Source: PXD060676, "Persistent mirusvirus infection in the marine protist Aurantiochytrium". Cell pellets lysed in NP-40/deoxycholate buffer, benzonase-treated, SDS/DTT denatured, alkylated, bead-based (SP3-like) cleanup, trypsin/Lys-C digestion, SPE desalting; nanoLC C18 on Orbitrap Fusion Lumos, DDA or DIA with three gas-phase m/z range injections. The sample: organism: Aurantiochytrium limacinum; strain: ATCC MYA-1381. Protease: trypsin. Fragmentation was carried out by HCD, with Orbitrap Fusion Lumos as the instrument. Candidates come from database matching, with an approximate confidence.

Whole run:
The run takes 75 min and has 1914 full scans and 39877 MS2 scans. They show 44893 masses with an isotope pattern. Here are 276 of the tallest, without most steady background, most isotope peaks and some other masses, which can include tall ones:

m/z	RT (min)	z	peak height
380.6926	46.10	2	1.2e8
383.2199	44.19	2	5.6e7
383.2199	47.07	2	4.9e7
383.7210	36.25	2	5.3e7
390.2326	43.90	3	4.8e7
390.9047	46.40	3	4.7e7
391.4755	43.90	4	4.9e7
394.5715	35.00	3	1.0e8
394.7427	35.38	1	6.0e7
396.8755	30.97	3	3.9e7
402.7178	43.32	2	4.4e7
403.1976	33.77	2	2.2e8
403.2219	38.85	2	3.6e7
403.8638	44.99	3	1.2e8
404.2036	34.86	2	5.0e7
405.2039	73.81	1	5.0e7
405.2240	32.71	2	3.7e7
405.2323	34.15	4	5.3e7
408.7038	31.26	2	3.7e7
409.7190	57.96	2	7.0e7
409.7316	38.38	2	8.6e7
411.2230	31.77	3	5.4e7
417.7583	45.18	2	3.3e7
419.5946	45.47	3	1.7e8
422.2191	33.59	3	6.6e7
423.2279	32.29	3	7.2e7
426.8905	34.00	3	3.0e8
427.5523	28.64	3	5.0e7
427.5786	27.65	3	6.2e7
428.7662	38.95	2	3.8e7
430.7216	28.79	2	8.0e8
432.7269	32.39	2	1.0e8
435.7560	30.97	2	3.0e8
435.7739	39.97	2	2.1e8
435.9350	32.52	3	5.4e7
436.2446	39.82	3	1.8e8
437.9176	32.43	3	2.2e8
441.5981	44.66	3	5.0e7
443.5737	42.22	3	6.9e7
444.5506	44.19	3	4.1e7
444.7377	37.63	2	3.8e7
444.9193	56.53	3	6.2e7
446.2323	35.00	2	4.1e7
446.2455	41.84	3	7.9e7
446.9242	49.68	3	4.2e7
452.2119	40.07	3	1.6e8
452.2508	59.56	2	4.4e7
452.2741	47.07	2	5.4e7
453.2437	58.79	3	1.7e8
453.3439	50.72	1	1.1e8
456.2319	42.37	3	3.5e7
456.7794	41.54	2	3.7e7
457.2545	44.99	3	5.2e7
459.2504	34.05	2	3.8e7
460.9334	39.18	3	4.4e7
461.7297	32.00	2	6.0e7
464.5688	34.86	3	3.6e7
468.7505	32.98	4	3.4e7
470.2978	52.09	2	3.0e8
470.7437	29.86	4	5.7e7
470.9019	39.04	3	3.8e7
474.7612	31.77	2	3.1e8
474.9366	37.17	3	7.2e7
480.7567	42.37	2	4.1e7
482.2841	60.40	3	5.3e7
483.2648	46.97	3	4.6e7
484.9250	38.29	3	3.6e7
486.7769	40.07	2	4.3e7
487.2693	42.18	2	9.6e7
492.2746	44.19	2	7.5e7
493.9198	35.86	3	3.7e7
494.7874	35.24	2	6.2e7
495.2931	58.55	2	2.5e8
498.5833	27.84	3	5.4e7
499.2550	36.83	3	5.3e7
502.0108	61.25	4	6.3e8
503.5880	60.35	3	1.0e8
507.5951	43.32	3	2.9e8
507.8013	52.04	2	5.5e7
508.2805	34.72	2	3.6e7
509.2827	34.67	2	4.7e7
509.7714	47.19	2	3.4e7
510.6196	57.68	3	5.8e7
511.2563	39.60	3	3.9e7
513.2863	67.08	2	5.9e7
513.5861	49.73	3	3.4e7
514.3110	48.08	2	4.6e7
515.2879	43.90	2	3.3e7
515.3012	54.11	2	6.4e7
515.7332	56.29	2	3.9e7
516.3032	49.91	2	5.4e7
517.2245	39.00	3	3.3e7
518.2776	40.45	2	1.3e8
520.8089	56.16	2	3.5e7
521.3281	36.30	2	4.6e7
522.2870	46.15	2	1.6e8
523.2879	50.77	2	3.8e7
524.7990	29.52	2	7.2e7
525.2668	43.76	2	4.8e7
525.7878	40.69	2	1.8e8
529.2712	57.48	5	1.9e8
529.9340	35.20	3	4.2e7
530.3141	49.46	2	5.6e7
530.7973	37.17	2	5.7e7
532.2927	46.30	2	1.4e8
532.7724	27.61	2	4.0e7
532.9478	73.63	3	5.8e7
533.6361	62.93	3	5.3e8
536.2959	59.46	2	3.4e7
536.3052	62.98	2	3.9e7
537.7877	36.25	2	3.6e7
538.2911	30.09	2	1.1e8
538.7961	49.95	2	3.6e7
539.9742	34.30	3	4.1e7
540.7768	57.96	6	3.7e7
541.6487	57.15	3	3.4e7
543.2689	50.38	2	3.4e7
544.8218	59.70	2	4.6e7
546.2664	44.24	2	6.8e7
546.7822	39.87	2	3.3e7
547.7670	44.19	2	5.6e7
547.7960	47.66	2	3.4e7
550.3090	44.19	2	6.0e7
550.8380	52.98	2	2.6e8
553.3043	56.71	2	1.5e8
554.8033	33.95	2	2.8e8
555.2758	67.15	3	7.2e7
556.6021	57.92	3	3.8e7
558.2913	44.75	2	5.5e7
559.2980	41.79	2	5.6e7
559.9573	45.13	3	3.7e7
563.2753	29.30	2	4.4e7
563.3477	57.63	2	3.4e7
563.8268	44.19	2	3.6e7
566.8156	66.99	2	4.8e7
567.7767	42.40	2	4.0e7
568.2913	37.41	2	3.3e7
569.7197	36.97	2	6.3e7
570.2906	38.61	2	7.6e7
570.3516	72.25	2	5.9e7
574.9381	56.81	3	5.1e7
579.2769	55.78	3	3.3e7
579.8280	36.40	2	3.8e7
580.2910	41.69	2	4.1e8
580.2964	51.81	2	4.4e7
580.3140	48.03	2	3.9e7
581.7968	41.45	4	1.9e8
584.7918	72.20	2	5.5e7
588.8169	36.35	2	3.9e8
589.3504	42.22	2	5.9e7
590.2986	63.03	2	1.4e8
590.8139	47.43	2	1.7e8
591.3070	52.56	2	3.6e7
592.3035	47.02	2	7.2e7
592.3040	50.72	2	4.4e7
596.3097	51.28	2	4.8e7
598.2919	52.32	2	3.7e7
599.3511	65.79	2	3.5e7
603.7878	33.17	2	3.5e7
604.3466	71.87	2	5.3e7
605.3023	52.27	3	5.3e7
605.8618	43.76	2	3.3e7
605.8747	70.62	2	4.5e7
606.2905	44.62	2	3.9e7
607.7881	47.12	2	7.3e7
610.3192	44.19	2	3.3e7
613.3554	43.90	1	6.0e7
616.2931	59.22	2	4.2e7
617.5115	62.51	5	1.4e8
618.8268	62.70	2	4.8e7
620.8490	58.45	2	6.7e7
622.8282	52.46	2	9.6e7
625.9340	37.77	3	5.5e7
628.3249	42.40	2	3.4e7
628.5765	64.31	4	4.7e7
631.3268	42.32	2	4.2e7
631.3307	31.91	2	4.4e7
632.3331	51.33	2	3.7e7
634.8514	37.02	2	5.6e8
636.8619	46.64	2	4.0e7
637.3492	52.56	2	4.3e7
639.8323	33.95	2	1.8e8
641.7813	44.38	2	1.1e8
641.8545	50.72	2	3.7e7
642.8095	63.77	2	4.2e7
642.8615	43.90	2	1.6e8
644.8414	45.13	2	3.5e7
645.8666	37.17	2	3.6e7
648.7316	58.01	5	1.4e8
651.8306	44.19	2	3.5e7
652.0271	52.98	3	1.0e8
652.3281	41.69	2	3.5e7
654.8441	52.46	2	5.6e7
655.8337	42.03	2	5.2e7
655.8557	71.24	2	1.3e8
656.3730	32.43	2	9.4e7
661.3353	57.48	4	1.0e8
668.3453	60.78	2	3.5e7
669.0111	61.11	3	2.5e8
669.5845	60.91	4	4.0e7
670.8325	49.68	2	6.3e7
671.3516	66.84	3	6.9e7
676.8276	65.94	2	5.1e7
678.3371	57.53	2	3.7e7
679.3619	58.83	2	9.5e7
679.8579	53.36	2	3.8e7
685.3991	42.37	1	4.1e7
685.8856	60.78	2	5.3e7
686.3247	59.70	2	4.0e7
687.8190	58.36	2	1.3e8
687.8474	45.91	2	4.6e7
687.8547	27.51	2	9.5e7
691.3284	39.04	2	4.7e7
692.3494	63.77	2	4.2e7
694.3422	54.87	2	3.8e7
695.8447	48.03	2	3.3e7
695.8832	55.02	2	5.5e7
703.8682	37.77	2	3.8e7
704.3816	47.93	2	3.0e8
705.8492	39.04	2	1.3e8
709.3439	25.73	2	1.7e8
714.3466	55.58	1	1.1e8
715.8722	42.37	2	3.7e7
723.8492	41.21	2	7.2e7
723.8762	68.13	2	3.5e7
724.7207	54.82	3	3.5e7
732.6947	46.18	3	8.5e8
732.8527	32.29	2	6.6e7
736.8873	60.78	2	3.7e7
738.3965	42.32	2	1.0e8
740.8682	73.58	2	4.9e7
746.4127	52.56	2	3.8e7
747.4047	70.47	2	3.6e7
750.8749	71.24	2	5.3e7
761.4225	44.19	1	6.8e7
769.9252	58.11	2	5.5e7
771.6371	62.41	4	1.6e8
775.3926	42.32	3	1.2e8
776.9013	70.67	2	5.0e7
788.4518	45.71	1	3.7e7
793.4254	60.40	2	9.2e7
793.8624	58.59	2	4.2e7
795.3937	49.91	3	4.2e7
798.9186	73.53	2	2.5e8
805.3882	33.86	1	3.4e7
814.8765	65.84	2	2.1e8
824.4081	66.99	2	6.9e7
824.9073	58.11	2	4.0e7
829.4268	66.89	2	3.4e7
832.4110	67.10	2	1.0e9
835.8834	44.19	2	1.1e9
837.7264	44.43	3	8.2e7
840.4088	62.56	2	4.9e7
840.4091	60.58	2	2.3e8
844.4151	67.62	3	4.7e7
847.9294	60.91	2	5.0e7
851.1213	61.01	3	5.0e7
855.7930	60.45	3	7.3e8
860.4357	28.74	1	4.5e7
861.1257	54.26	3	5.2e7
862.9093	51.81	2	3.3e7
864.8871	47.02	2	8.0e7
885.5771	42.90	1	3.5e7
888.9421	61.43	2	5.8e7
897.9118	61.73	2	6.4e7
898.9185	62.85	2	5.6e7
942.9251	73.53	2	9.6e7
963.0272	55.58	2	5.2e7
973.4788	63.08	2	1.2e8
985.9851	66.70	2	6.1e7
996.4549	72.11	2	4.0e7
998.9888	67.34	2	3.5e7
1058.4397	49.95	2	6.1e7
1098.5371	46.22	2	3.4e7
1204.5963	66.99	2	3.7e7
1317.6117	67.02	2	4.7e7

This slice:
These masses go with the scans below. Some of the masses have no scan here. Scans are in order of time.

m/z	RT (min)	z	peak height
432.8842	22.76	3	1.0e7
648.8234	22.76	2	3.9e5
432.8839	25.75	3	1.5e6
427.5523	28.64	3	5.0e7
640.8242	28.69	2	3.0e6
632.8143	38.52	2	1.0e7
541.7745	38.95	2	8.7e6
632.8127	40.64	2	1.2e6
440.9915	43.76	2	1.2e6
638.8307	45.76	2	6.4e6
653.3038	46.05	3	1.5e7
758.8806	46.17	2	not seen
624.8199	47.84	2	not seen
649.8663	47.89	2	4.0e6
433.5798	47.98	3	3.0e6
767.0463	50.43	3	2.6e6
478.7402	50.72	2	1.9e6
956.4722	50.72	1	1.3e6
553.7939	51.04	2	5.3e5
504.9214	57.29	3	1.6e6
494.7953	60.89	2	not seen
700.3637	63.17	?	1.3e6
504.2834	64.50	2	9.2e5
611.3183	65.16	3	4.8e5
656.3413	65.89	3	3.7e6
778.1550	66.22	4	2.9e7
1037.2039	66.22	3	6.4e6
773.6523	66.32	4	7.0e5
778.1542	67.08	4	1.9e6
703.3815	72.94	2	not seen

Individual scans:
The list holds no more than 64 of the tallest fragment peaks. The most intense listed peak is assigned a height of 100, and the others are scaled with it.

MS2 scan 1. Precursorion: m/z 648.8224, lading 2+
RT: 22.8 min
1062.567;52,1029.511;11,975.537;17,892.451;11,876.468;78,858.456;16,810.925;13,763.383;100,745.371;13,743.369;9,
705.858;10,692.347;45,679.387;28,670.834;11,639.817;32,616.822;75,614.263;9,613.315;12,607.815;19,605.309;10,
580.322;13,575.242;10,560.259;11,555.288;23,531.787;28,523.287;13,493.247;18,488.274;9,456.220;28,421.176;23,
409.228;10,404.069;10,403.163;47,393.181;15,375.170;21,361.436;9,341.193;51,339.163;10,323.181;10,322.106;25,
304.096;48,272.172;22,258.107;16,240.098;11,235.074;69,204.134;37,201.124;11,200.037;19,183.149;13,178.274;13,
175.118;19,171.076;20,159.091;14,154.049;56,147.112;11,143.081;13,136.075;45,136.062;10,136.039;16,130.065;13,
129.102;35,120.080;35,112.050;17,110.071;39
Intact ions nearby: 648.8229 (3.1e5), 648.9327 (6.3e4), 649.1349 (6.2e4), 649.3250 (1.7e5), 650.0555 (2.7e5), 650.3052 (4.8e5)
ID: SM(+15.99)SVIAHVDHGK - 0.99
Assigned peaks: 147.11 [y1], 204.13 [y2], 341.19 [y3], 456.22 [y4], 555.29 [y5], 692.35 [y6], 763.38 [y7], 876.47 [y8], 975.54 [y9], 488.27 [y9^2], 1062.57 [y10], 531.79 [y10^2], 605.31 [y11^2], 235.07 [b2], 322.11 [b3], 421.18 [b4], 129.10 [y1-18], 323.18 [y3-18], 745.37 [y7-18], 858.46 [y8-18], 171.08 [b2-64], 258.11 [b3-64], 304.10 [b3-18], 403.16 [b4-18], 892.45 [b9-64], 1029.51 [b10-64], 393.18 [a4], 616.82 [prec-64^2], 639.82 [prec-18^2], 110.07 [immonium H]

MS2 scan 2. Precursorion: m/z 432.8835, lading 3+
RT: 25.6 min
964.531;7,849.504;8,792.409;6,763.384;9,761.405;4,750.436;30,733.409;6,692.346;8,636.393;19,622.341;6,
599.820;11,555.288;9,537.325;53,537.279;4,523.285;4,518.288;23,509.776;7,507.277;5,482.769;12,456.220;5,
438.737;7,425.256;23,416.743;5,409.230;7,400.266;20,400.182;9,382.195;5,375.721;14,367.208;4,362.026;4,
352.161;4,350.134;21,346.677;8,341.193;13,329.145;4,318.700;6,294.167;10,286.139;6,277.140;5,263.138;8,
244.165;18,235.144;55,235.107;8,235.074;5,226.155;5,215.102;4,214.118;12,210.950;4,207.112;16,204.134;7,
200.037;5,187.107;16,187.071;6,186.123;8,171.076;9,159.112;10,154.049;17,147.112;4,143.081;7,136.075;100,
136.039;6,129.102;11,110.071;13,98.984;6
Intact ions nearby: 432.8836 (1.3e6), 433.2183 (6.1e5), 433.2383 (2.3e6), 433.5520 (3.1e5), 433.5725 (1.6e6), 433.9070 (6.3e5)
Same neutral mass as scan 1, at another charge, but 3 min later. Shared peaks include scan 1's b2, y1, y2, y3, y4, y5, y6 and y7.
ID: SM(+15.99)SVIAHVDHGK - 0.90
Assigned peaks: 147.11 [y1], 204.13 [y2], 341.19 [y3], 456.22 [y4], 555.29 [y5], 692.35 [y6], 346.68 [y6^2], 763.38 [y7], 382.20 [y7^2], 438.74 [y8^2], 235.07 [b2], 129.10 [y1-18], 186.12 [y2-18], 187.11 [y2-17], 537.28 [y5-18], 171.08 [b2-64], 110.07 [immonium H]

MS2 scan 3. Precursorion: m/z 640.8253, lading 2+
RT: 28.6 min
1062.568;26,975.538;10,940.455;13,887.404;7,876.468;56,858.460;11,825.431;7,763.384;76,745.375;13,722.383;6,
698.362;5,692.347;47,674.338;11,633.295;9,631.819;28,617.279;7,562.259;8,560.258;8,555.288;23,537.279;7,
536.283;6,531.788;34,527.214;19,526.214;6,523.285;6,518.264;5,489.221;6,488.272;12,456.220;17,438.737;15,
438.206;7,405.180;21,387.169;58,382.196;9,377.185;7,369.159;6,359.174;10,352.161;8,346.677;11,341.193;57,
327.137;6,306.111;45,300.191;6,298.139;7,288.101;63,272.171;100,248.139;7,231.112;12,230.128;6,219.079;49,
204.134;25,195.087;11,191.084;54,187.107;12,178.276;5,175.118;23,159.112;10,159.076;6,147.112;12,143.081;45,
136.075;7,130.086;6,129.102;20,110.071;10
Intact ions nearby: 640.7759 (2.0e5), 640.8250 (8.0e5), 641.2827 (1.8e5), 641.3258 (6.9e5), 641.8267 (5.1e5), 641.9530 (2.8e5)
Relative to scan 2, the neutral mass is about 15.99 Da lighter. Recurring here: that scan's y3, y4, y5, y6, y6^2, y7, y7^2 and y8^2. Shifted by that mass: scan 2's b2 to 219.08.
ID: SMSVIAHVDHGK - 0.99
Assigned peaks: 147.11 [y1], 204.13 [y2], 341.19 [y3], 456.22 [y4], 555.29 [y5], 692.35 [y6], 346.68 [y6^2], 763.38 [y7], 382.20 [y7^2], 876.47 [y8], 438.74 [y8^2], 975.54 [y9], 488.27 [y9^2], 1062.57 [y10], 531.79 [y10^2], 219.08 [b2], 306.11 [b3], 405.18 [b4], 518.26 [b5], 825.43 [b8], 940.46 [b9], 129.10 [y1-18], 130.09 [y1-17], 187.11 [y2-17], 438.21 [y4-18], 537.28 [y5-18], 674.34 [y6-18], 745.38 [y7-18], 858.46 [y8-18], 288.10 [b3-18], 387.17 [b4-18], 191.08 [a2], 377.19 [a4], 631.82 [prec-18^2], 195.09 [int(HG)], 300.19 [int(SVI)], 352.16 [int(HVD)], 489.22 [int(HVDH)], 110.07 [immonium H]

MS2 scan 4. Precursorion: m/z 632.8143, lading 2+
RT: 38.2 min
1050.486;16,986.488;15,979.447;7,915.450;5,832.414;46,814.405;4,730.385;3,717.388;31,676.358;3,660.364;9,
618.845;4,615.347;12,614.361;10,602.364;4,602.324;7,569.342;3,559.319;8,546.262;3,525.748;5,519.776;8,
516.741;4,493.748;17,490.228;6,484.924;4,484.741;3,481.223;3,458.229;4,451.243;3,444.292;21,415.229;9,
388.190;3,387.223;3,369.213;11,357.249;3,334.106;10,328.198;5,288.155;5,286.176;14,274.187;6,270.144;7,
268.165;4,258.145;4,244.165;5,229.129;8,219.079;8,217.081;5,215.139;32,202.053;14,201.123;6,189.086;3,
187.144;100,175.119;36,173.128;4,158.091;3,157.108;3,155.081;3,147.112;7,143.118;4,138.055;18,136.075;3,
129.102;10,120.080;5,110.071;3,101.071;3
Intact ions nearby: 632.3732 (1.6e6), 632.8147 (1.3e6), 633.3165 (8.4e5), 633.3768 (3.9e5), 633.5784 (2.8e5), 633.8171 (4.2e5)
ID: TIAM(+15.99)DGTDGLVR - 0.99
Assigned peaks: 175.12 [y1], 274.19 [y2], 444.29 [y4], 559.32 [y5], 660.36 [y6], 717.39 [y7], 832.41 [y8], 979.45 [y9], 490.23 [y9^2], 1050.49 [y10], 525.75 [y10^2], 215.14 [b2], 286.18 [b3], 157.11 [y1-18], 158.09 [y1-17], 814.41 [y8-18], 915.45 [y9-64], 458.23 [y9-64^2], 481.22 [y9-18^2], 986.49 [y10-64], 493.75 [y10-64^2], 516.74 [y10-18^2], 268.17 [b3-18], 369.21 [b4-64], 187.14 [a2], 189.09 [int(TD-28)], 217.08 [int(TD)], 219.08 [int(AM(+15.99))], 334.11 [int(AM(+15.99)D)]

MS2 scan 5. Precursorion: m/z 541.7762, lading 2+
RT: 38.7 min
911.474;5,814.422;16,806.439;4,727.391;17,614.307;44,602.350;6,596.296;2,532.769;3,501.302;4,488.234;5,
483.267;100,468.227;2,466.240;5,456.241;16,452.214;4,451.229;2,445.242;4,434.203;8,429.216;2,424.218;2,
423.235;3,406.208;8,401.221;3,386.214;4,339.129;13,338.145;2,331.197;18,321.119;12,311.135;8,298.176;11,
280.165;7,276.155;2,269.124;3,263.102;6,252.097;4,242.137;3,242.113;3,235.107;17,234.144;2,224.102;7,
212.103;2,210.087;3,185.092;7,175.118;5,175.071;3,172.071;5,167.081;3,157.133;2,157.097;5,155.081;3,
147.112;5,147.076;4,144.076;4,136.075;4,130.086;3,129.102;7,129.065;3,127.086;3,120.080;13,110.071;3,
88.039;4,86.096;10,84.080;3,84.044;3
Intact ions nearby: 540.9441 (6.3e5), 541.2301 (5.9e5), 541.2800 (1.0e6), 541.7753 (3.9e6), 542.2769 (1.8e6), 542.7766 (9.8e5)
ID: NGPSLMPGGPR - 0.99
Assigned peaks: 175.12 [y1], 386.21 [y4], 483.27 [y5], 242.14 [y5^2], 614.31 [y6], 727.39 [y7], 814.42 [y8], 911.47 [y9], 456.24 [y9^2], 172.07 [b2], 269.12 [b3], 466.24 [y5-17], 252.10 [b3-17], 338.15 [b4-18], 339.13 [b4-17], 451.23 [b5-18], 452.21 [b5-17], 144.08 [a2], 532.77 [prec-18^2], 127.09 [int(GP-28)], 155.08 [int(GP)], 157.10 [int(PS-28)], 167.08 [int(PS-18)], 185.09 [int(PS)], 212.10 [int(PGG)], 224.10 [int(GPS-18)], 242.11 [int(GPS)], 280.17 [int(PSL-18)], 298.18 [int(PSL)], 429.22 [int(PSLM)], 86.10 [immonium L/I]

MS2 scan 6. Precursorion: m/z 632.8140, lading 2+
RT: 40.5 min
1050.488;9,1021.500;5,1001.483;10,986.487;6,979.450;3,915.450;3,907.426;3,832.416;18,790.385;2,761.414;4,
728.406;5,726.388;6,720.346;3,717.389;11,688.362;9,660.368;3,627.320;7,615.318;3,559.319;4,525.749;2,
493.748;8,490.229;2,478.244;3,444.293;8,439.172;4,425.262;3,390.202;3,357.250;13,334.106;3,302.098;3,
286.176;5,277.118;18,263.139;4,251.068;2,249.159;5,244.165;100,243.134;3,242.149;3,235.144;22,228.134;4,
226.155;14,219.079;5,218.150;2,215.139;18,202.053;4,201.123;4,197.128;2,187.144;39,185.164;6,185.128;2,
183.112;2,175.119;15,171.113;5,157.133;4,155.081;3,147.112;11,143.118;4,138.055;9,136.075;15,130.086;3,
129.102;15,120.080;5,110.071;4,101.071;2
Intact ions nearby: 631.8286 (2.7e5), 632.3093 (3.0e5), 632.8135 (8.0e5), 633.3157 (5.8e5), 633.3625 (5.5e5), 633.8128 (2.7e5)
The same precursor as scan 4, but 2 min later. Recurring here: that scan's y5, y6, y7, y8, y9, y9^2, y10 and y10^2.
ID: TIAM(+15.99)DGTDGLVR - 0.99
Assigned peaks: 175.12 [y1], 444.29 [y4], 559.32 [y5], 660.37 [y6], 717.39 [y7], 832.42 [y8], 979.45 [y9], 490.23 [y9^2], 1050.49 [y10], 525.75 [y10^2], 215.14 [b2], 286.18 [b3], 915.45 [y9-64], 986.49 [y10-64], 493.75 [y10-64^2], 197.13 [b2-18], 187.14 [a2], 334.11 [int(AM(+15.99)D)]

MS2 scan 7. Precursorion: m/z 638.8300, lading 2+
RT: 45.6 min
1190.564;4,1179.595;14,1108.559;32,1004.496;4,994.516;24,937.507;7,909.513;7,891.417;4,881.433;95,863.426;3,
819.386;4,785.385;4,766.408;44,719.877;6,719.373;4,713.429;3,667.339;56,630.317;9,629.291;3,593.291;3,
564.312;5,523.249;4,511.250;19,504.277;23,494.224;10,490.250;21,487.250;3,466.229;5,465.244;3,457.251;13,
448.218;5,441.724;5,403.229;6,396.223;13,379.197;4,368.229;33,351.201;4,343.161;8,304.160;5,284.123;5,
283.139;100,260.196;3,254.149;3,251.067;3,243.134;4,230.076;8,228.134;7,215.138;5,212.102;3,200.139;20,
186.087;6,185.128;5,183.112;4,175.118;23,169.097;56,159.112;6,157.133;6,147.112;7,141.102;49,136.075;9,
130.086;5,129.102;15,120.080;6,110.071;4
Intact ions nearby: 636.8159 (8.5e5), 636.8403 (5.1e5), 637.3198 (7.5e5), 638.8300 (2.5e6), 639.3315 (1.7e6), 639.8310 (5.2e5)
ID: PANIDVYTVER - 0.99
Assigned peaks: 175.12 [y1], 304.16 [y2], 403.23 [y3], 504.28 [y4], 667.34 [y5], 766.41 [y6], 881.43 [y7], 994.52 [y8], 1108.56 [y9], 1179.60 [y10], 169.10 [b2], 283.14 [b3], 396.22 [b4], 511.25 [b5], 487.25 [y4-17], 863.43 [y7-18], 379.20 [b4-17], 494.22 [b5-17], 593.29 [b6-17], 141.10 [a2], 368.23 [a4], 630.32 [prec-17^2], 186.09 [int(AN)], 200.14 [int(NI-28)], 228.13 [int(NI)], 343.16 [int(NID)], 136.08 [immonium Y]

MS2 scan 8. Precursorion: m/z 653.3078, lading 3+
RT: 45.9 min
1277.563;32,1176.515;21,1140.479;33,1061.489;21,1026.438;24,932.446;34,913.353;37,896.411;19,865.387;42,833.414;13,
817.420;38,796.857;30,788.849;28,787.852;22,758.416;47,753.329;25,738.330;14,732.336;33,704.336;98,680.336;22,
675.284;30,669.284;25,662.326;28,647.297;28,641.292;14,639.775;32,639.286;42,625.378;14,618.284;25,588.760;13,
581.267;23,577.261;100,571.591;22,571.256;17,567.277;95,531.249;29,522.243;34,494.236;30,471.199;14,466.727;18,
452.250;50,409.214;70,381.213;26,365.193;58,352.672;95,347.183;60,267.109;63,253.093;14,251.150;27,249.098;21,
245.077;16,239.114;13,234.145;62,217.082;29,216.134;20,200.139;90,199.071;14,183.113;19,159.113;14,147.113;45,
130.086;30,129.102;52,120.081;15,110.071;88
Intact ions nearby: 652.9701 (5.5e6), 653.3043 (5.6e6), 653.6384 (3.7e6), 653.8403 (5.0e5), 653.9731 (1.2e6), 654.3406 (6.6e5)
ID: NLHESVTDEDLHDAFSK via the M+1 peak - 0.90
Assigned peaks: 147.11 [y1], 234.15 [y2], 381.21 [y3], 452.25 [y4], 567.28 [y5], 704.34 [y6], 352.67 [y6^2], 817.42 [y7], 409.21 [y7^2], 932.45 [y8], 466.73 [y8^2], 1061.49 [y9], 531.25 [y9^2], 1176.52 [y10], 588.76 [y10^2], 1277.56 [y11], 639.29 [y11^2], 732.34 [y13^2], 796.86 [y14^2], 865.39 [y15^2], 577.26 [y15^3], 365.19 [b3], 494.24 [b4], 581.27 [b5], 680.34 [b6], 896.41 [b8], 1140.48 [b10], 753.33 [b13^2], 788.85 [b14^2], 129.10 [y1-18], 130.09 [y1-17], 216.13 [y2-18], 522.24 [y9-18^2], 787.85 [y14-18^2], 347.18 [b3-18], 662.33 [b6-18], 618.28 [b11-18^2], 200.14 [a2], 647.30 [prec-17^3], 199.07 [int(ES-18)], 217.08 [int(ES)], 239.11 [int(HE-28)], 245.08 [int(DE)], 249.10 [int(HE-18)], 251.15 [int(LH)], 253.09 [int(HD)], 267.11 [int(HE)], 471.20 [int(HDAF)], 110.07 [immonium H], 120.08 [immonium F]

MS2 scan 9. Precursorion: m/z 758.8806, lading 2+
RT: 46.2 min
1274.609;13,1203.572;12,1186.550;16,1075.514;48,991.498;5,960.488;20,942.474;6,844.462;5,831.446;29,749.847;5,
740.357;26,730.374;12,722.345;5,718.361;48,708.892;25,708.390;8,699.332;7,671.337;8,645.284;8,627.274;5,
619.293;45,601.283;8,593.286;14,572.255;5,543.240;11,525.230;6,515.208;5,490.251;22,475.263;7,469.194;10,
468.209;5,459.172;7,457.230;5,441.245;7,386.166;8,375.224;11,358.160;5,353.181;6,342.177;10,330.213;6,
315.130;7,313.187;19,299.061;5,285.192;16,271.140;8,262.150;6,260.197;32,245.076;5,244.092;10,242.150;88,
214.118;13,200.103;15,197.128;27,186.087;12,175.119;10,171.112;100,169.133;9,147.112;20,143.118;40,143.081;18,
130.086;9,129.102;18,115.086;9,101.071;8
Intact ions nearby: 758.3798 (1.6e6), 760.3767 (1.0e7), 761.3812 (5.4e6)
ID: VAAAQDELVEDDIK via the M+1 peak - 0.99
Assigned peaks: 147.11 [y1], 260.20 [y2], 375.22 [y3], 490.25 [y4], 619.29 [y5], 718.36 [y6], 831.45 [y7], 960.49 [y8], 1075.51 [y9], 1203.57 [y10], 1274.61 [y11], 171.11 [b2], 242.15 [b3], 313.19 [b4], 441.25 [b5], 129.10 [y1-18], 130.09 [y1-17], 601.28 [y5-18], 942.47 [y8-18], 1186.55 [y10-17], 593.29 [y10-18^2], 143.12 [a2], 285.19 [a4], 115.09 [int(AA-28)], 143.08 [int(AA)], 200.10 [int(AQ)], 214.12 [int(AAA)], 244.09 [int(QD)], 245.08 [int(DE)], 271.14 [int(AAQ)], 315.13 [int(AQD)], 342.18 [int(AAAQ)], 358.16 [int(DEL)], 386.17 [int(AAQD)], 457.23 [int(DELV)], 459.17 [int(VEDD)], 101.07 [immonium Q]

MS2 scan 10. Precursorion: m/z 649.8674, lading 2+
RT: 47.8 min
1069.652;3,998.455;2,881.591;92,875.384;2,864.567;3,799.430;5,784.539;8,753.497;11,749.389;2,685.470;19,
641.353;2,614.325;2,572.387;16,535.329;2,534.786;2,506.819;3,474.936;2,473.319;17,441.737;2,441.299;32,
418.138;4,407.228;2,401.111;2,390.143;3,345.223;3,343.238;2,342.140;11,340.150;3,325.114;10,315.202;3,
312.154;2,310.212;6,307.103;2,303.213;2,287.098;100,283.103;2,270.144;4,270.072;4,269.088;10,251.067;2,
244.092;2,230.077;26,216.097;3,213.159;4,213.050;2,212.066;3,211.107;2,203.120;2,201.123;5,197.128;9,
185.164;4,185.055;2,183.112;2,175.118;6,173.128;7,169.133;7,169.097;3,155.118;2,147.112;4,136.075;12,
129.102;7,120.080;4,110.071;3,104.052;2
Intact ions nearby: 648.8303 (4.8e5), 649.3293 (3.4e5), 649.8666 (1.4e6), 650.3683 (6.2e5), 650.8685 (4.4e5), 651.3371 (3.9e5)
ID: DNGMPVIVGVR(+14.02)K - 0.60
Assigned peaks: 147.11 [y1], 473.32 [y4], 572.39 [y5], 685.47 [y6], 343.24 [y6^2], 784.54 [y7], 881.59 [y8], 441.30 [y8^2], 506.82 [y9^2], 1069.65 [y10], 535.33 [y10^2], 230.08 [b2], 287.10 [b3], 418.14 [b4], 129.10 [y1-18], 864.57 [y8-17], 212.07 [b2-18], 213.05 [b2-17], 269.09 [b3-18], 270.07 [b3-17], 401.11 [b4-17], 390.14 [a4], 641.35 [prec-17^2], 169.13 [int(PV-28)], 185.16 [int(VI-28)], 197.13 [int(PV)], 213.16 [int(VI)], 310.21 [int(PVI)], 104.05 [immonium M]

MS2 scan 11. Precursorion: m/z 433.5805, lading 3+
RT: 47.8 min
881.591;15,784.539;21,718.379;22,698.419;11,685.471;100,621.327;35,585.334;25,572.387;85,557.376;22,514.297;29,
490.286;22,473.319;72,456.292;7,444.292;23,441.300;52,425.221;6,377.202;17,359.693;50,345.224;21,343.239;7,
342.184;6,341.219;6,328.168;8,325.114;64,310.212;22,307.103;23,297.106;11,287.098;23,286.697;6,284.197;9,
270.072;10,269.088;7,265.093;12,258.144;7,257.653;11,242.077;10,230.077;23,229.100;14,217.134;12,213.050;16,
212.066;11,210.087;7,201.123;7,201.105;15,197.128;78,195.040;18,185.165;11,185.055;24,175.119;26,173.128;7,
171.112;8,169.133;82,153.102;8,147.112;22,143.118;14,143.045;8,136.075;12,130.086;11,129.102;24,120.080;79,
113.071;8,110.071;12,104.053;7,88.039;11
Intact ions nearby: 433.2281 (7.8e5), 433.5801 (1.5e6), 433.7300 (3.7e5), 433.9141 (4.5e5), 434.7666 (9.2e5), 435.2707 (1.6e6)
ID: DNGMPVIVGVR(+14.02)K - 0.85
Assigned peaks: 147.11 [y1], 473.32 [y4], 572.39 [y5], 286.70 [y5^2], 685.47 [y6], 343.24 [y6^2], 784.54 [y7], 881.59 [y8], 441.30 [y8^2], 230.08 [b2], 287.10 [b3], 129.10 [y1-18], 130.09 [y1-17], 456.29 [y4-17], 212.07 [b2-18], 213.05 [b2-17], 269.09 [b3-18], 270.07 [b3-17], 88.04 [a1], 310.21 [int(PVI)], 328.17 [int(MPV)], 104.05 [immonium M]

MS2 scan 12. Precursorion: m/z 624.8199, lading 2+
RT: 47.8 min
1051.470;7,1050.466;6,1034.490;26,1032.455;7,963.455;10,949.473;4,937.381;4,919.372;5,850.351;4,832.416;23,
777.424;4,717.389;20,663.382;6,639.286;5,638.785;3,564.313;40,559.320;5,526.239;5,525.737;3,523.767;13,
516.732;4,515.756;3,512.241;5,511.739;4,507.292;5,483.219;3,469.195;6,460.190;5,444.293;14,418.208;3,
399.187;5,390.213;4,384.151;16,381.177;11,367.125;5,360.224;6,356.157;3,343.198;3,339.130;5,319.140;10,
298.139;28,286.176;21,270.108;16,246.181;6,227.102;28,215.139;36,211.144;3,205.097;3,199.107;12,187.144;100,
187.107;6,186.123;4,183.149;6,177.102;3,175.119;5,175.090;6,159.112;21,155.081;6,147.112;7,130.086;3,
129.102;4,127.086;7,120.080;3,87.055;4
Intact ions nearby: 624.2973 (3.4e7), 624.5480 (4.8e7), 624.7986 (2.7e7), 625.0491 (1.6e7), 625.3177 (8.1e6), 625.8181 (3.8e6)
Against scan 6, this peptide measures about 15.99 Da lighter. The peaks in common include scan 6's b2, b3, y1, y4, y5, y7 and y8. Shifted by that mass: scan 6's y9 to 963.46, y10 to 1034.49.
ID: TIAMDGTDGLVR - 0.99
Assigned peaks: 175.12 [y1], 444.29 [y4], 559.32 [y5], 717.39 [y7], 832.42 [y8], 963.46 [y9], 1034.49 [y10], 215.14 [b2], 286.18 [b3], 187.14 [a2]

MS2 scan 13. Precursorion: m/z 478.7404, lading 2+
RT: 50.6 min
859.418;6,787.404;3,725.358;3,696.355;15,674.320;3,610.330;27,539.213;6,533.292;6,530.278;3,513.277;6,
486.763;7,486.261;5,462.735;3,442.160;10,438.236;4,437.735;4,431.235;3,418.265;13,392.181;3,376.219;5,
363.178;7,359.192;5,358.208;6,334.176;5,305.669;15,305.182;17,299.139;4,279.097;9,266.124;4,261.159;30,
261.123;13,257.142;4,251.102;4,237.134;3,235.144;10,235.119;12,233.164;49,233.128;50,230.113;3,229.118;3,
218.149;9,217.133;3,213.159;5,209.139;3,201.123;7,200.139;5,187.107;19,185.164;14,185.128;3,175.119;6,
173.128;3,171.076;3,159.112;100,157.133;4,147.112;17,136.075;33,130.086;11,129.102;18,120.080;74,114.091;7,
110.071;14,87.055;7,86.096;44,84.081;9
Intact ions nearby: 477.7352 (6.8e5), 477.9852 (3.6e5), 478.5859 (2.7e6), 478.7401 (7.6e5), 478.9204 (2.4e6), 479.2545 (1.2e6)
ID: PYYDISAK - 0.99
Assigned peaks: 147.11 [y1], 218.15 [y2], 305.18 [y3], 418.27 [y4], 533.29 [y5], 696.36 [y6], 859.42 [y7], 261.12 [b2], 539.21 [b4], 129.10 [y1-18], 130.09 [y1-17], 200.14 [y2-18], 201.12 [y2-17], 233.13 [a2], 392.18 [int(YDI)], 442.16 [int(YYD)], 84.08 [immonium K-17], 86.10 [immonium L/I], 136.08 [immonium Y]

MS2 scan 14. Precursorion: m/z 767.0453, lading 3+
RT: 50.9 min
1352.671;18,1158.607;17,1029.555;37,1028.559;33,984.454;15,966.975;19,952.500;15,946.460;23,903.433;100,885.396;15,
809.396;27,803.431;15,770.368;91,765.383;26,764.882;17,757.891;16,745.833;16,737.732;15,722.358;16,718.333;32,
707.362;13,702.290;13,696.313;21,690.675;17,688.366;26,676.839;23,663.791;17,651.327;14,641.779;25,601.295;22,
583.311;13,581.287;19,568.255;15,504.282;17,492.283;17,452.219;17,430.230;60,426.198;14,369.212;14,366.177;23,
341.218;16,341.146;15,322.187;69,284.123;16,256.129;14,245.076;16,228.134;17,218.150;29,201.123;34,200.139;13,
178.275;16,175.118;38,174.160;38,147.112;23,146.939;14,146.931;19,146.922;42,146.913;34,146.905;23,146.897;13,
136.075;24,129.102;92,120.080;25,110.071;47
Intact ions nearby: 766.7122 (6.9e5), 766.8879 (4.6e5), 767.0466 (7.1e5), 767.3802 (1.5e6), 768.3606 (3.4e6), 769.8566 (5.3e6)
ID: DLHCVQIHPTGIVDPNEPDAK via the M+1 peak - 0.99
Assigned peaks: 147.11 [y1], 218.15 [y2], 430.23 [y4], 770.37 [y7], 885.40 [y8], 984.45 [y9], 1352.67 [y13], 676.84 [y13^2], 966.98 [y18^2], 690.68 [y19^3], 366.18 [b3], 568.26 [b5], 696.31 [b6], 809.40 [b7], 946.46 [b8], 601.30 [b11^2], 707.36 [b13^2], 764.88 [b14^2], 129.10 [y1-18], 200.14 [y2-18], 201.12 [a2], 256.13 [int(PTG)], 284.12 [int(PDA)], 341.15 [int(PNE)], 341.22 [int(VQI)], 369.21 [int(PTGI)], 426.20 [int(VDPN)], 583.31 [int(PTGIVD)], 110.07 [immonium H], 765.38 [b14^2+i]

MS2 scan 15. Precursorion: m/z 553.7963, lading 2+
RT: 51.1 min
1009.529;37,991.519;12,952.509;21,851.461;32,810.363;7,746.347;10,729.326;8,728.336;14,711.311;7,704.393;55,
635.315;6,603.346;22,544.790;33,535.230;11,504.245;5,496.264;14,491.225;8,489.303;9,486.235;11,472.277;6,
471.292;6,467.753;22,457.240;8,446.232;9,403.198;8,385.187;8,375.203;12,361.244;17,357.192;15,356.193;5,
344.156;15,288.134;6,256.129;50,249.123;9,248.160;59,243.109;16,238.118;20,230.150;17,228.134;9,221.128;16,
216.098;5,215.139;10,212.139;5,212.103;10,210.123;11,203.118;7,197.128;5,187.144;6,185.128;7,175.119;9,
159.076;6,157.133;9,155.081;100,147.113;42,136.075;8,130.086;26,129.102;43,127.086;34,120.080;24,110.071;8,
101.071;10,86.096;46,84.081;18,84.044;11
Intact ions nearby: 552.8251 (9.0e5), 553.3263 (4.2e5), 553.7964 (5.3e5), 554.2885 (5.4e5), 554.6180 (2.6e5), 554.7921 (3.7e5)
ID: PGTFTNQITK - 0.99
Assigned peaks: 147.11 [y1], 248.16 [y2], 361.24 [y3], 489.30 [y4], 603.35 [y5], 704.39 [y6], 851.46 [y7], 952.51 [y8], 1009.53 [y9], 155.08 [b2], 256.13 [b3], 403.20 [b4], 504.25 [b5], 746.35 [b7], 129.10 [y1-18], 130.09 [y1-17], 230.15 [y2-18], 471.29 [y4-18], 472.28 [y4-17], 467.75 [y8-18^2], 991.52 [y9-18], 496.26 [y9-18^2], 238.12 [b3-18], 385.19 [b4-18], 486.24 [b5-18], 728.34 [b7-18], 729.33 [b7-17], 127.09 [a2], 228.13 [a3], 375.20 [a4], 544.79 [prec-18^2], 159.08 [int(GT)], 187.14 [int(IT-28)], 197.13 [int(IT-18)], 215.14 [int(IT)], 216.10 [int(TN)], 221.13 [int(TF-28)], 243.11 [int(NQ)], 249.12 [int(TF)], 344.16 [int(TNQ)], 356.19 [int(NQI)], 457.24 [int(TNQI)], 491.23 [int(FTNQ)], 84.04 [immonium Q-17], 84.08 [immonium K-17], 86.10 [immonium L/I], 101.07 [immonium Q], 120.08 [immonium F]

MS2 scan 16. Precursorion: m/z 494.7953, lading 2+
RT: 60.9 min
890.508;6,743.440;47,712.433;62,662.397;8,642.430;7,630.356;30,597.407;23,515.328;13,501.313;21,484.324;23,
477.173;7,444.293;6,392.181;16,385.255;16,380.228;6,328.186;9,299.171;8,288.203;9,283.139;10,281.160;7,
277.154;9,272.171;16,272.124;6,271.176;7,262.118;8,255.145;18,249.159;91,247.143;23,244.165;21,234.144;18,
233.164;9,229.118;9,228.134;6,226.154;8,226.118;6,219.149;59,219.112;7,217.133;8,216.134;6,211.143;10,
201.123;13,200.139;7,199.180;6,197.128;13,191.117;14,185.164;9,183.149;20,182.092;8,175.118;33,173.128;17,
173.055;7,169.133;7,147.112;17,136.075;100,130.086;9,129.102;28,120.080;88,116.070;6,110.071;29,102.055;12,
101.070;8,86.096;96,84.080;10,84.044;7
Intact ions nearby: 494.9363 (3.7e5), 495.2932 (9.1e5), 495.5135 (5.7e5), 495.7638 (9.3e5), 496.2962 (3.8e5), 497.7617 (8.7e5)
ID: YIDLVIPR - 0.99
Assigned peaks: 175.12 [y1], 272.17 [y2], 385.26 [y3], 484.32 [y4], 597.41 [y5], 712.43 [y6], 277.15 [b2], 392.18 [b3], 255.15 [y2-17], 249.16 [a2], 183.15 [int(IP-28)], 201.12 [int(ID-28)], 211.14 [int(IP)], 229.12 [int(ID)], 328.19 [int(DLV)], 86.10 [immonium L/I], 136.08 [immonium Y]

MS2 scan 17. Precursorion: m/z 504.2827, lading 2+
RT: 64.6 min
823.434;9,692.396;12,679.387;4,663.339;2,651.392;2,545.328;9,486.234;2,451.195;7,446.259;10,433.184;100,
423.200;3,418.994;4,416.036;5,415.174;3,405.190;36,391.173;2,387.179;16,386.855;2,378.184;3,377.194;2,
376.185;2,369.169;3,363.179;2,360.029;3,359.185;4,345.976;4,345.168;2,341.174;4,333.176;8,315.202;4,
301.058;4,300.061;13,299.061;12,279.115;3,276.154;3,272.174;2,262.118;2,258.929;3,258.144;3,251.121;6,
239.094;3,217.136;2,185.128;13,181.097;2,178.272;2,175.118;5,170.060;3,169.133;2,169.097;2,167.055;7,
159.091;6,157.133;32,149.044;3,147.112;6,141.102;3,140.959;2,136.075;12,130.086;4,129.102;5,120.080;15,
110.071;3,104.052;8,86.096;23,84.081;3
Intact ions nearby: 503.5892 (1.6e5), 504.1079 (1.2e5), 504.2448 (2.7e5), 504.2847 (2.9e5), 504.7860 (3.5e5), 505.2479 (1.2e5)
ID: ALMFVLGEK - 0.99
Assigned peaks: 147.11 [y1], 276.15 [y2], 333.18 [y3], 446.26 [y4], 545.33 [y5], 692.40 [y6], 823.43 [y7], 185.13 [b2], 129.10 [y1-18], 130.09 [y1-17], 258.14 [y2-18], 157.13 [a2], 378.18 [int(MFV)], 84.08 [immonium K-17], 86.10 [immonium L/I], 104.05 [immonium M], 120.08 [immonium F]

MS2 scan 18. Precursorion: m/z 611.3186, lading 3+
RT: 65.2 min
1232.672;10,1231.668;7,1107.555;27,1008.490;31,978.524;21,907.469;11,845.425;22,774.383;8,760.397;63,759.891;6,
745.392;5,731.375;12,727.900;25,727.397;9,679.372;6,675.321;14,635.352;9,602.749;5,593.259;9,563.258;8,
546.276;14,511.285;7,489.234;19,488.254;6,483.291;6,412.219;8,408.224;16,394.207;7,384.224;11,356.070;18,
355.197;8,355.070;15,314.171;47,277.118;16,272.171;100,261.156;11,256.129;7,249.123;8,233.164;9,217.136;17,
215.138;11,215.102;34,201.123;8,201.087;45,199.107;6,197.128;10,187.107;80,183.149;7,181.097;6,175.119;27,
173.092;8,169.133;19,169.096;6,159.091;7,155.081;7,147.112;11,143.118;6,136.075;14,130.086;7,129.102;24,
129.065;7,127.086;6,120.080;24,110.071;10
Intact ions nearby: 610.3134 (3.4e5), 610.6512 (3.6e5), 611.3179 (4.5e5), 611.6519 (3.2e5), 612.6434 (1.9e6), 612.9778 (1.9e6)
ID: DVVGPTGVVYAVEFSHR - 0.99
Assigned peaks: 175.12 [y1], 546.28 [y4], 675.32 [y5], 774.38 [y6], 845.43 [y7], 1008.49 [y8], 1107.56 [y9], 731.38 [y13^2], 759.89 [y14^2], 215.10 [b2], 314.17 [b3], 187.11 [a2], 256.13 [int(GPT)], 355.20 [int(VGPT)], 110.07 [immonium H], 120.08 [immonium F], 136.08 [immonium Y]

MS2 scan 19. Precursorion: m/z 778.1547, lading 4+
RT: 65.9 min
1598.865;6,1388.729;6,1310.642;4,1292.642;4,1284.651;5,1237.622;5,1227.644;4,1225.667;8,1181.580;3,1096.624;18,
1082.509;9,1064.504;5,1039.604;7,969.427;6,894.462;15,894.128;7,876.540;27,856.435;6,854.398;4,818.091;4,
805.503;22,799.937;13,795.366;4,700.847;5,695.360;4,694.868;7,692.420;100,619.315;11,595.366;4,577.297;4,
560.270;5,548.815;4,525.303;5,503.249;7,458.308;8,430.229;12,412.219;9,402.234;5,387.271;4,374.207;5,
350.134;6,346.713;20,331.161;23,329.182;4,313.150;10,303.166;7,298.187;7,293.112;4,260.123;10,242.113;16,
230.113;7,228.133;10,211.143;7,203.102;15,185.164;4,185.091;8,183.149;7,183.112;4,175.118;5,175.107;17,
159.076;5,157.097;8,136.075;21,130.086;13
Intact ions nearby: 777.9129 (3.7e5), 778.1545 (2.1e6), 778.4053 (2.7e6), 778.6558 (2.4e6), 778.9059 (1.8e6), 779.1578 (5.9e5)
ID: TTGAVLDSGDGVTHTVPIYEGYALPHAVLR - 0.99
Assigned peaks: 175.12 [y1], 387.27 [y3], 458.31 [y4], 595.37 [y5], 298.19 [y5^2], 692.42 [y6], 346.71 [y6^2], 805.50 [y7], 876.54 [y8], 1039.60 [y9], 1096.62 [y10], 548.82 [y10^2], 1225.67 [y11], 1388.73 [y12], 694.87 [y12^2], 1598.87 [y14], 799.94 [y14^2], 818.09 [y23^3], 856.44 [y24^3], 894.13 [y25^3], 203.10 [b2], 260.12 [b3], 331.16 [b4], 430.23 [b5], 185.09 [b2-18], 242.11 [b3-18], 313.15 [b4-18], 412.22 [b5-18], 525.30 [b6-18], 175.11 [a2], 303.17 [a4], 402.23 [a5], 157.10 [int(GV)], 159.08 [int(TG)], 183.15 [int(PI-28)], 211.14 [int(PI)], 228.13 [int(GAV)], 230.11 [int(TGA)], 293.11 [int(YE)], 329.18 [int(TGAV)], 350.13 [int(YEG)], 374.21 [int(PIY)], 503.25 [int(PIYE)], 560.27 [int(PIYEG)], 136.08 [immonium Y], 894.46 [y25^3+i]

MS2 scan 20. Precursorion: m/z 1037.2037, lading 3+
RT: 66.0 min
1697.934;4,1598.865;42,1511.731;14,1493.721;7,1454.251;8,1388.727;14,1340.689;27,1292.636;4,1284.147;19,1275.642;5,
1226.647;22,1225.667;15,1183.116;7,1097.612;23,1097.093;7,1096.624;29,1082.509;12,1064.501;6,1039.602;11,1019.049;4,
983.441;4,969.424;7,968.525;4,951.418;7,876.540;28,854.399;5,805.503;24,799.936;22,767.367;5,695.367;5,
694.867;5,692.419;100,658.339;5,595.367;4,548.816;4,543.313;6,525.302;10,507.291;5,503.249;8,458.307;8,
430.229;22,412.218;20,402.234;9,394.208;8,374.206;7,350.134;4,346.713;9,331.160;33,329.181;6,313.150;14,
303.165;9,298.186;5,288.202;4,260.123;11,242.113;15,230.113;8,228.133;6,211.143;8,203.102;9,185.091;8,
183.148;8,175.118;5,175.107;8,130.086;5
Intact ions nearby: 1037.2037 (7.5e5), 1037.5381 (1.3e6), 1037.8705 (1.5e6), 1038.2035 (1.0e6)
Same neutral mass as scan 19, in a different charge state and at about the same time. Recurring here: scan 19's y9, y10, y10^2, y11, y12, y12^2, y14 and y14^2.
ID: TTGAVLDSGDGVTHTVPIYEGYALPHAVLR - 0.99
Assigned peaks: 175.12 [y1], 288.20 [y2], 458.31 [y4], 595.37 [y5], 298.19 [y5^2], 692.42 [y6], 346.71 [y6^2], 805.50 [y7], 876.54 [y8], 1039.60 [y9], 1096.62 [y10], 548.82 [y10^2], 1225.67 [y11], 1388.73 [y12], 694.87 [y12^2], 1598.87 [y14], 799.94 [y14^2], 1697.93 [y15], 968.53 [y17^2], 1019.05 [y18^2], 1097.09 [y20^2], 1183.12 [y22^2], 1284.15 [y24^2], 1340.69 [y25^2], 1454.25 [y28^2], 203.10 [b2], 260.12 [b3], 331.16 [b4], 430.23 [b5], 543.31 [b6], 658.34 [b7], 1511.73 [b16], 1275.64 [y24-17^2], 185.09 [b2-18], 242.11 [b3-18], 313.15 [b4-18], 412.22 [b5-18], 525.30 [b6-18], 1493.72 [b16-18], 175.11 [a2], 303.17 [a4], 402.23 [a5], 183.15 [int(PI-28)], 211.14 [int(PI)], 228.13 [int(GAV)], 230.11 [int(TGA)], 329.18 [int(TGAV)], 350.13 [int(YEG)], 374.21 [int(PIY)], 503.25 [int(PIYE)], 695.37 [y12^2+i]

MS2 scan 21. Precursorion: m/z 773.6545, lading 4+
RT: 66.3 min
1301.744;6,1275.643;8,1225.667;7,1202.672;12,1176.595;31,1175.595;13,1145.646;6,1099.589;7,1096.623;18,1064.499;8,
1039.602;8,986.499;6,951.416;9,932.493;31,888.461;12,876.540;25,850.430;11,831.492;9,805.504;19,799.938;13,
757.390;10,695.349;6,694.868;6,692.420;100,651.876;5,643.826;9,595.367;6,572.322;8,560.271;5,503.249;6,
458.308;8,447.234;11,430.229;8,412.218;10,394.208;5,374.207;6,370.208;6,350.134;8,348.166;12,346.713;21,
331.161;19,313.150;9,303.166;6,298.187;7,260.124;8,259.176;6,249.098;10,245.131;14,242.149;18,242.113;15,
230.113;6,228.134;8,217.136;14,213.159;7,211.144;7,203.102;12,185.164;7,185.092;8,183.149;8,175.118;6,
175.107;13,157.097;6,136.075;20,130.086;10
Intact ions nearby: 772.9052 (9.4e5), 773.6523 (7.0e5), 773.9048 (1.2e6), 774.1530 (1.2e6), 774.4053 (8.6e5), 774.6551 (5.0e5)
ID: TTGAVLD(-18.01)SGDGVTHTVPIYEGYALPHAVLR - 0.25; alternatively TTGAVLDSGD(-18.01)GVTHTVPIYEGYALPHAVLR - 0.25; alternatively TTGAVLDSGDGVT(-18.01)HTVPIYEGYALPHAVLR - 0.10; alternatively TTGAVLDSGDGVTHT(-18.01)VPIYEGYALPHAVLR - 0.10
Too few site-determining ions to place the modification firmly.
Assigned peaks for the first candidate: 175.12 [y1], 458.31 [y4], 595.37 [y5], 298.19 [y5^2], 692.42 [y6], 346.71 [y6^2], 805.50 [y7], 876.54 [y8], 1039.60 [y9], 1096.62 [y10], 1225.67 [y11], 694.87 [y12^2], 799.94 [y14^2], 850.43 [y24^3], 203.10 [b2], 260.12 [b3], 331.16 [b4], 430.23 [b5], 185.09 [b2-18], 242.11 [b3-18], 313.15 [b4-18], 412.22 [b5-18], 175.11 [a2], 303.17 [a4], 157.10 [int(GV)], 183.15 [int(PI-28)], 185.16 [int(VL-28)], 211.14 [int(PI)], 213.16 [int(VL)], 228.13 [int(GAV)], 230.11 [int(TGA)], 350.13 [int(YEG)], 374.21 [int(PIY)], 503.25 [int(PIYE)], 560.27 [int(PIYEG)], 136.08 [immonium Y]

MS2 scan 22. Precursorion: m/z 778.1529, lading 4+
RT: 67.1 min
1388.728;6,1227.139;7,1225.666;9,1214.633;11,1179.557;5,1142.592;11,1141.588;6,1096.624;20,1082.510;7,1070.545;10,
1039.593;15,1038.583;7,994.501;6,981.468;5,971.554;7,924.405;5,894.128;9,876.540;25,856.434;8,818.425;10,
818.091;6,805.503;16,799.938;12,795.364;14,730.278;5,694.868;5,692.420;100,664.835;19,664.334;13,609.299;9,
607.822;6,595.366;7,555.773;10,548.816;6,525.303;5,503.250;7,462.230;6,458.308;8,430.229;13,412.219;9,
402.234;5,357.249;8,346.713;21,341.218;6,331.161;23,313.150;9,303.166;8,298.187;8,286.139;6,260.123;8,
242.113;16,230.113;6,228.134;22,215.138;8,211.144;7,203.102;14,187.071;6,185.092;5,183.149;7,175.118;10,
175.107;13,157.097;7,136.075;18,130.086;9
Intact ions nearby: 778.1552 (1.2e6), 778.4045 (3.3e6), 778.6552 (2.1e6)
The same neutral mass as scan 20, at another charge. Shared peaks include scan 20's y7, y8, y10, y10^2, y11, y12, y12^2 and y14^2.
ID: TTGAVLDSGDGVTHTVPIYEGYALPHAVLR - 0.99
Assigned peaks: 175.12 [y1], 458.31 [y4], 595.37 [y5], 298.19 [y5^2], 692.42 [y6], 346.71 [y6^2], 805.50 [y7], 876.54 [y8], 1096.62 [y10], 548.82 [y10^2], 1225.67 [y11], 1388.73 [y12], 694.87 [y12^2], 799.94 [y14^2], 818.09 [y23^3], 856.43 [y24^3], 894.13 [y25^3], 203.10 [b2], 260.12 [b3], 331.16 [b4], 430.23 [b5], 185.09 [b2-18], 242.11 [b3-18], 313.15 [b4-18], 412.22 [b5-18], 525.30 [b6-18], 175.11 [a2], 303.17 [a4], 402.23 [a5], 157.10 [int(GV)], 183.15 [int(PI-28)], 187.07 [int(EG)], 211.14 [int(PI)], 228.13 [int(GAV)], 230.11 [int(TGA)], 341.22 [int(GAVL)], 503.25 [int(PIYE)], 136.08 [immonium Y], 818.43 [y23^3+i]

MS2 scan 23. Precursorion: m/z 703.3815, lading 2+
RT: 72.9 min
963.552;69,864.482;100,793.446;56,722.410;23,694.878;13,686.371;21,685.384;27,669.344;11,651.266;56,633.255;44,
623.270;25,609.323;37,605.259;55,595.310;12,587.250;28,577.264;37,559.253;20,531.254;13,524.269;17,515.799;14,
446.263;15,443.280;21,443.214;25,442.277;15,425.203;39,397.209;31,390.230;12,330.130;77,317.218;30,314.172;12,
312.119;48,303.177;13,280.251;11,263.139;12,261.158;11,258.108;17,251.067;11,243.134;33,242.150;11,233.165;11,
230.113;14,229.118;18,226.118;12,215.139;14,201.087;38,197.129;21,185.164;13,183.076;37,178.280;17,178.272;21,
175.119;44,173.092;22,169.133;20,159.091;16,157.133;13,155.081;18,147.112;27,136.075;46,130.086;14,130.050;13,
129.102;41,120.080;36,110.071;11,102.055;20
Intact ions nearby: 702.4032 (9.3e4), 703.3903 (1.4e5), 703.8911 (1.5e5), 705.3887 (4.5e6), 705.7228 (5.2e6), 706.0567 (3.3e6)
ID: EAEIVAALYEGIK - 0.99
Assigned peaks: 147.11 [y1], 317.22 [y3], 446.26 [y4], 609.32 [y5], 722.41 [y6], 793.45 [y7], 864.48 [y8], 963.55 [y9], 201.09 [b2], 330.13 [b3], 443.21 [b4], 129.10 [y1-18], 130.09 [y1-17], 183.08 [b2-18], 312.12 [b3-18], 425.20 [b4-18], 524.27 [b5-18], 595.31 [b6-18], 102.06 [a1], 173.09 [a2], 694.88 [prec-17^2], 215.14 [int(EI-28)], 242.15 [int(VAA)], 243.13 [int(EI)], 314.17 [int(AEI)], 136.08 [immonium Y]

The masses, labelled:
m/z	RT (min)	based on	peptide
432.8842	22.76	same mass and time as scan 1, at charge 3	SM(+15.99)SVIAHVDHGK
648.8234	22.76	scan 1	SM(+15.99)SVIAHVDHGK
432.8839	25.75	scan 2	SM(+15.99)SVIAHVDHGK
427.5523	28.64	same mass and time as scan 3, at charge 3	SMSVIAHVDHGK
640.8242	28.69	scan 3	SMSVIAHVDHGK
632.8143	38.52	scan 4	TIAM(+15.99)DGTDGLVR
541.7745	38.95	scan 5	NGPSLMPGGPR
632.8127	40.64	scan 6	TIAM(+15.99)DGTDGLVR
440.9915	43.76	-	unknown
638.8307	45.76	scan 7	PANIDVYTVER
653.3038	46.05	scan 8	NLHESVTDEDLHDAFSK via the M+1 peak
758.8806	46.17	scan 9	VAAAQDELVEDDIK via the M+1 peak
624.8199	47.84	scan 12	TIAMDGTDGLVR
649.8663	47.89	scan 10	DNGMPVIVGVR(+14.02)K (uncertain)
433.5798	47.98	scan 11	DNGMPVIVGVR(+14.02)K
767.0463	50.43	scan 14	DLHCVQIHPTGIVDPNEPDAK via the M+1 peak
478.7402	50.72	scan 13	PYYDISAK
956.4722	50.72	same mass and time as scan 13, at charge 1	PYYDISAK
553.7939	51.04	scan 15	PGTFTNQITK
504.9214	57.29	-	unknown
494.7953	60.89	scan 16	YIDLVIPR
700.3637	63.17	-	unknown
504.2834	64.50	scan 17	ALMFVLGEK
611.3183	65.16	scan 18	DVVGPTGVVYAVEFSHR
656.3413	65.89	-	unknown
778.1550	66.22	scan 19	TTGAVLDSGDGVTHTVPIYEGYALPHAVLR
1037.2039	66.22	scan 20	TTGAVLDSGDGVTHTVPIYEGYALPHAVLR
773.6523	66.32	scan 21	TTGAVLD(-18.01)SGDGVTHTVPIYEGYALPHAVLR (only a guess)
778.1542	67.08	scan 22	TTGAVLDSGDGVTHTVPIYEGYALPHAVLR
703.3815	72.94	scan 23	EAEIVAALYEGIK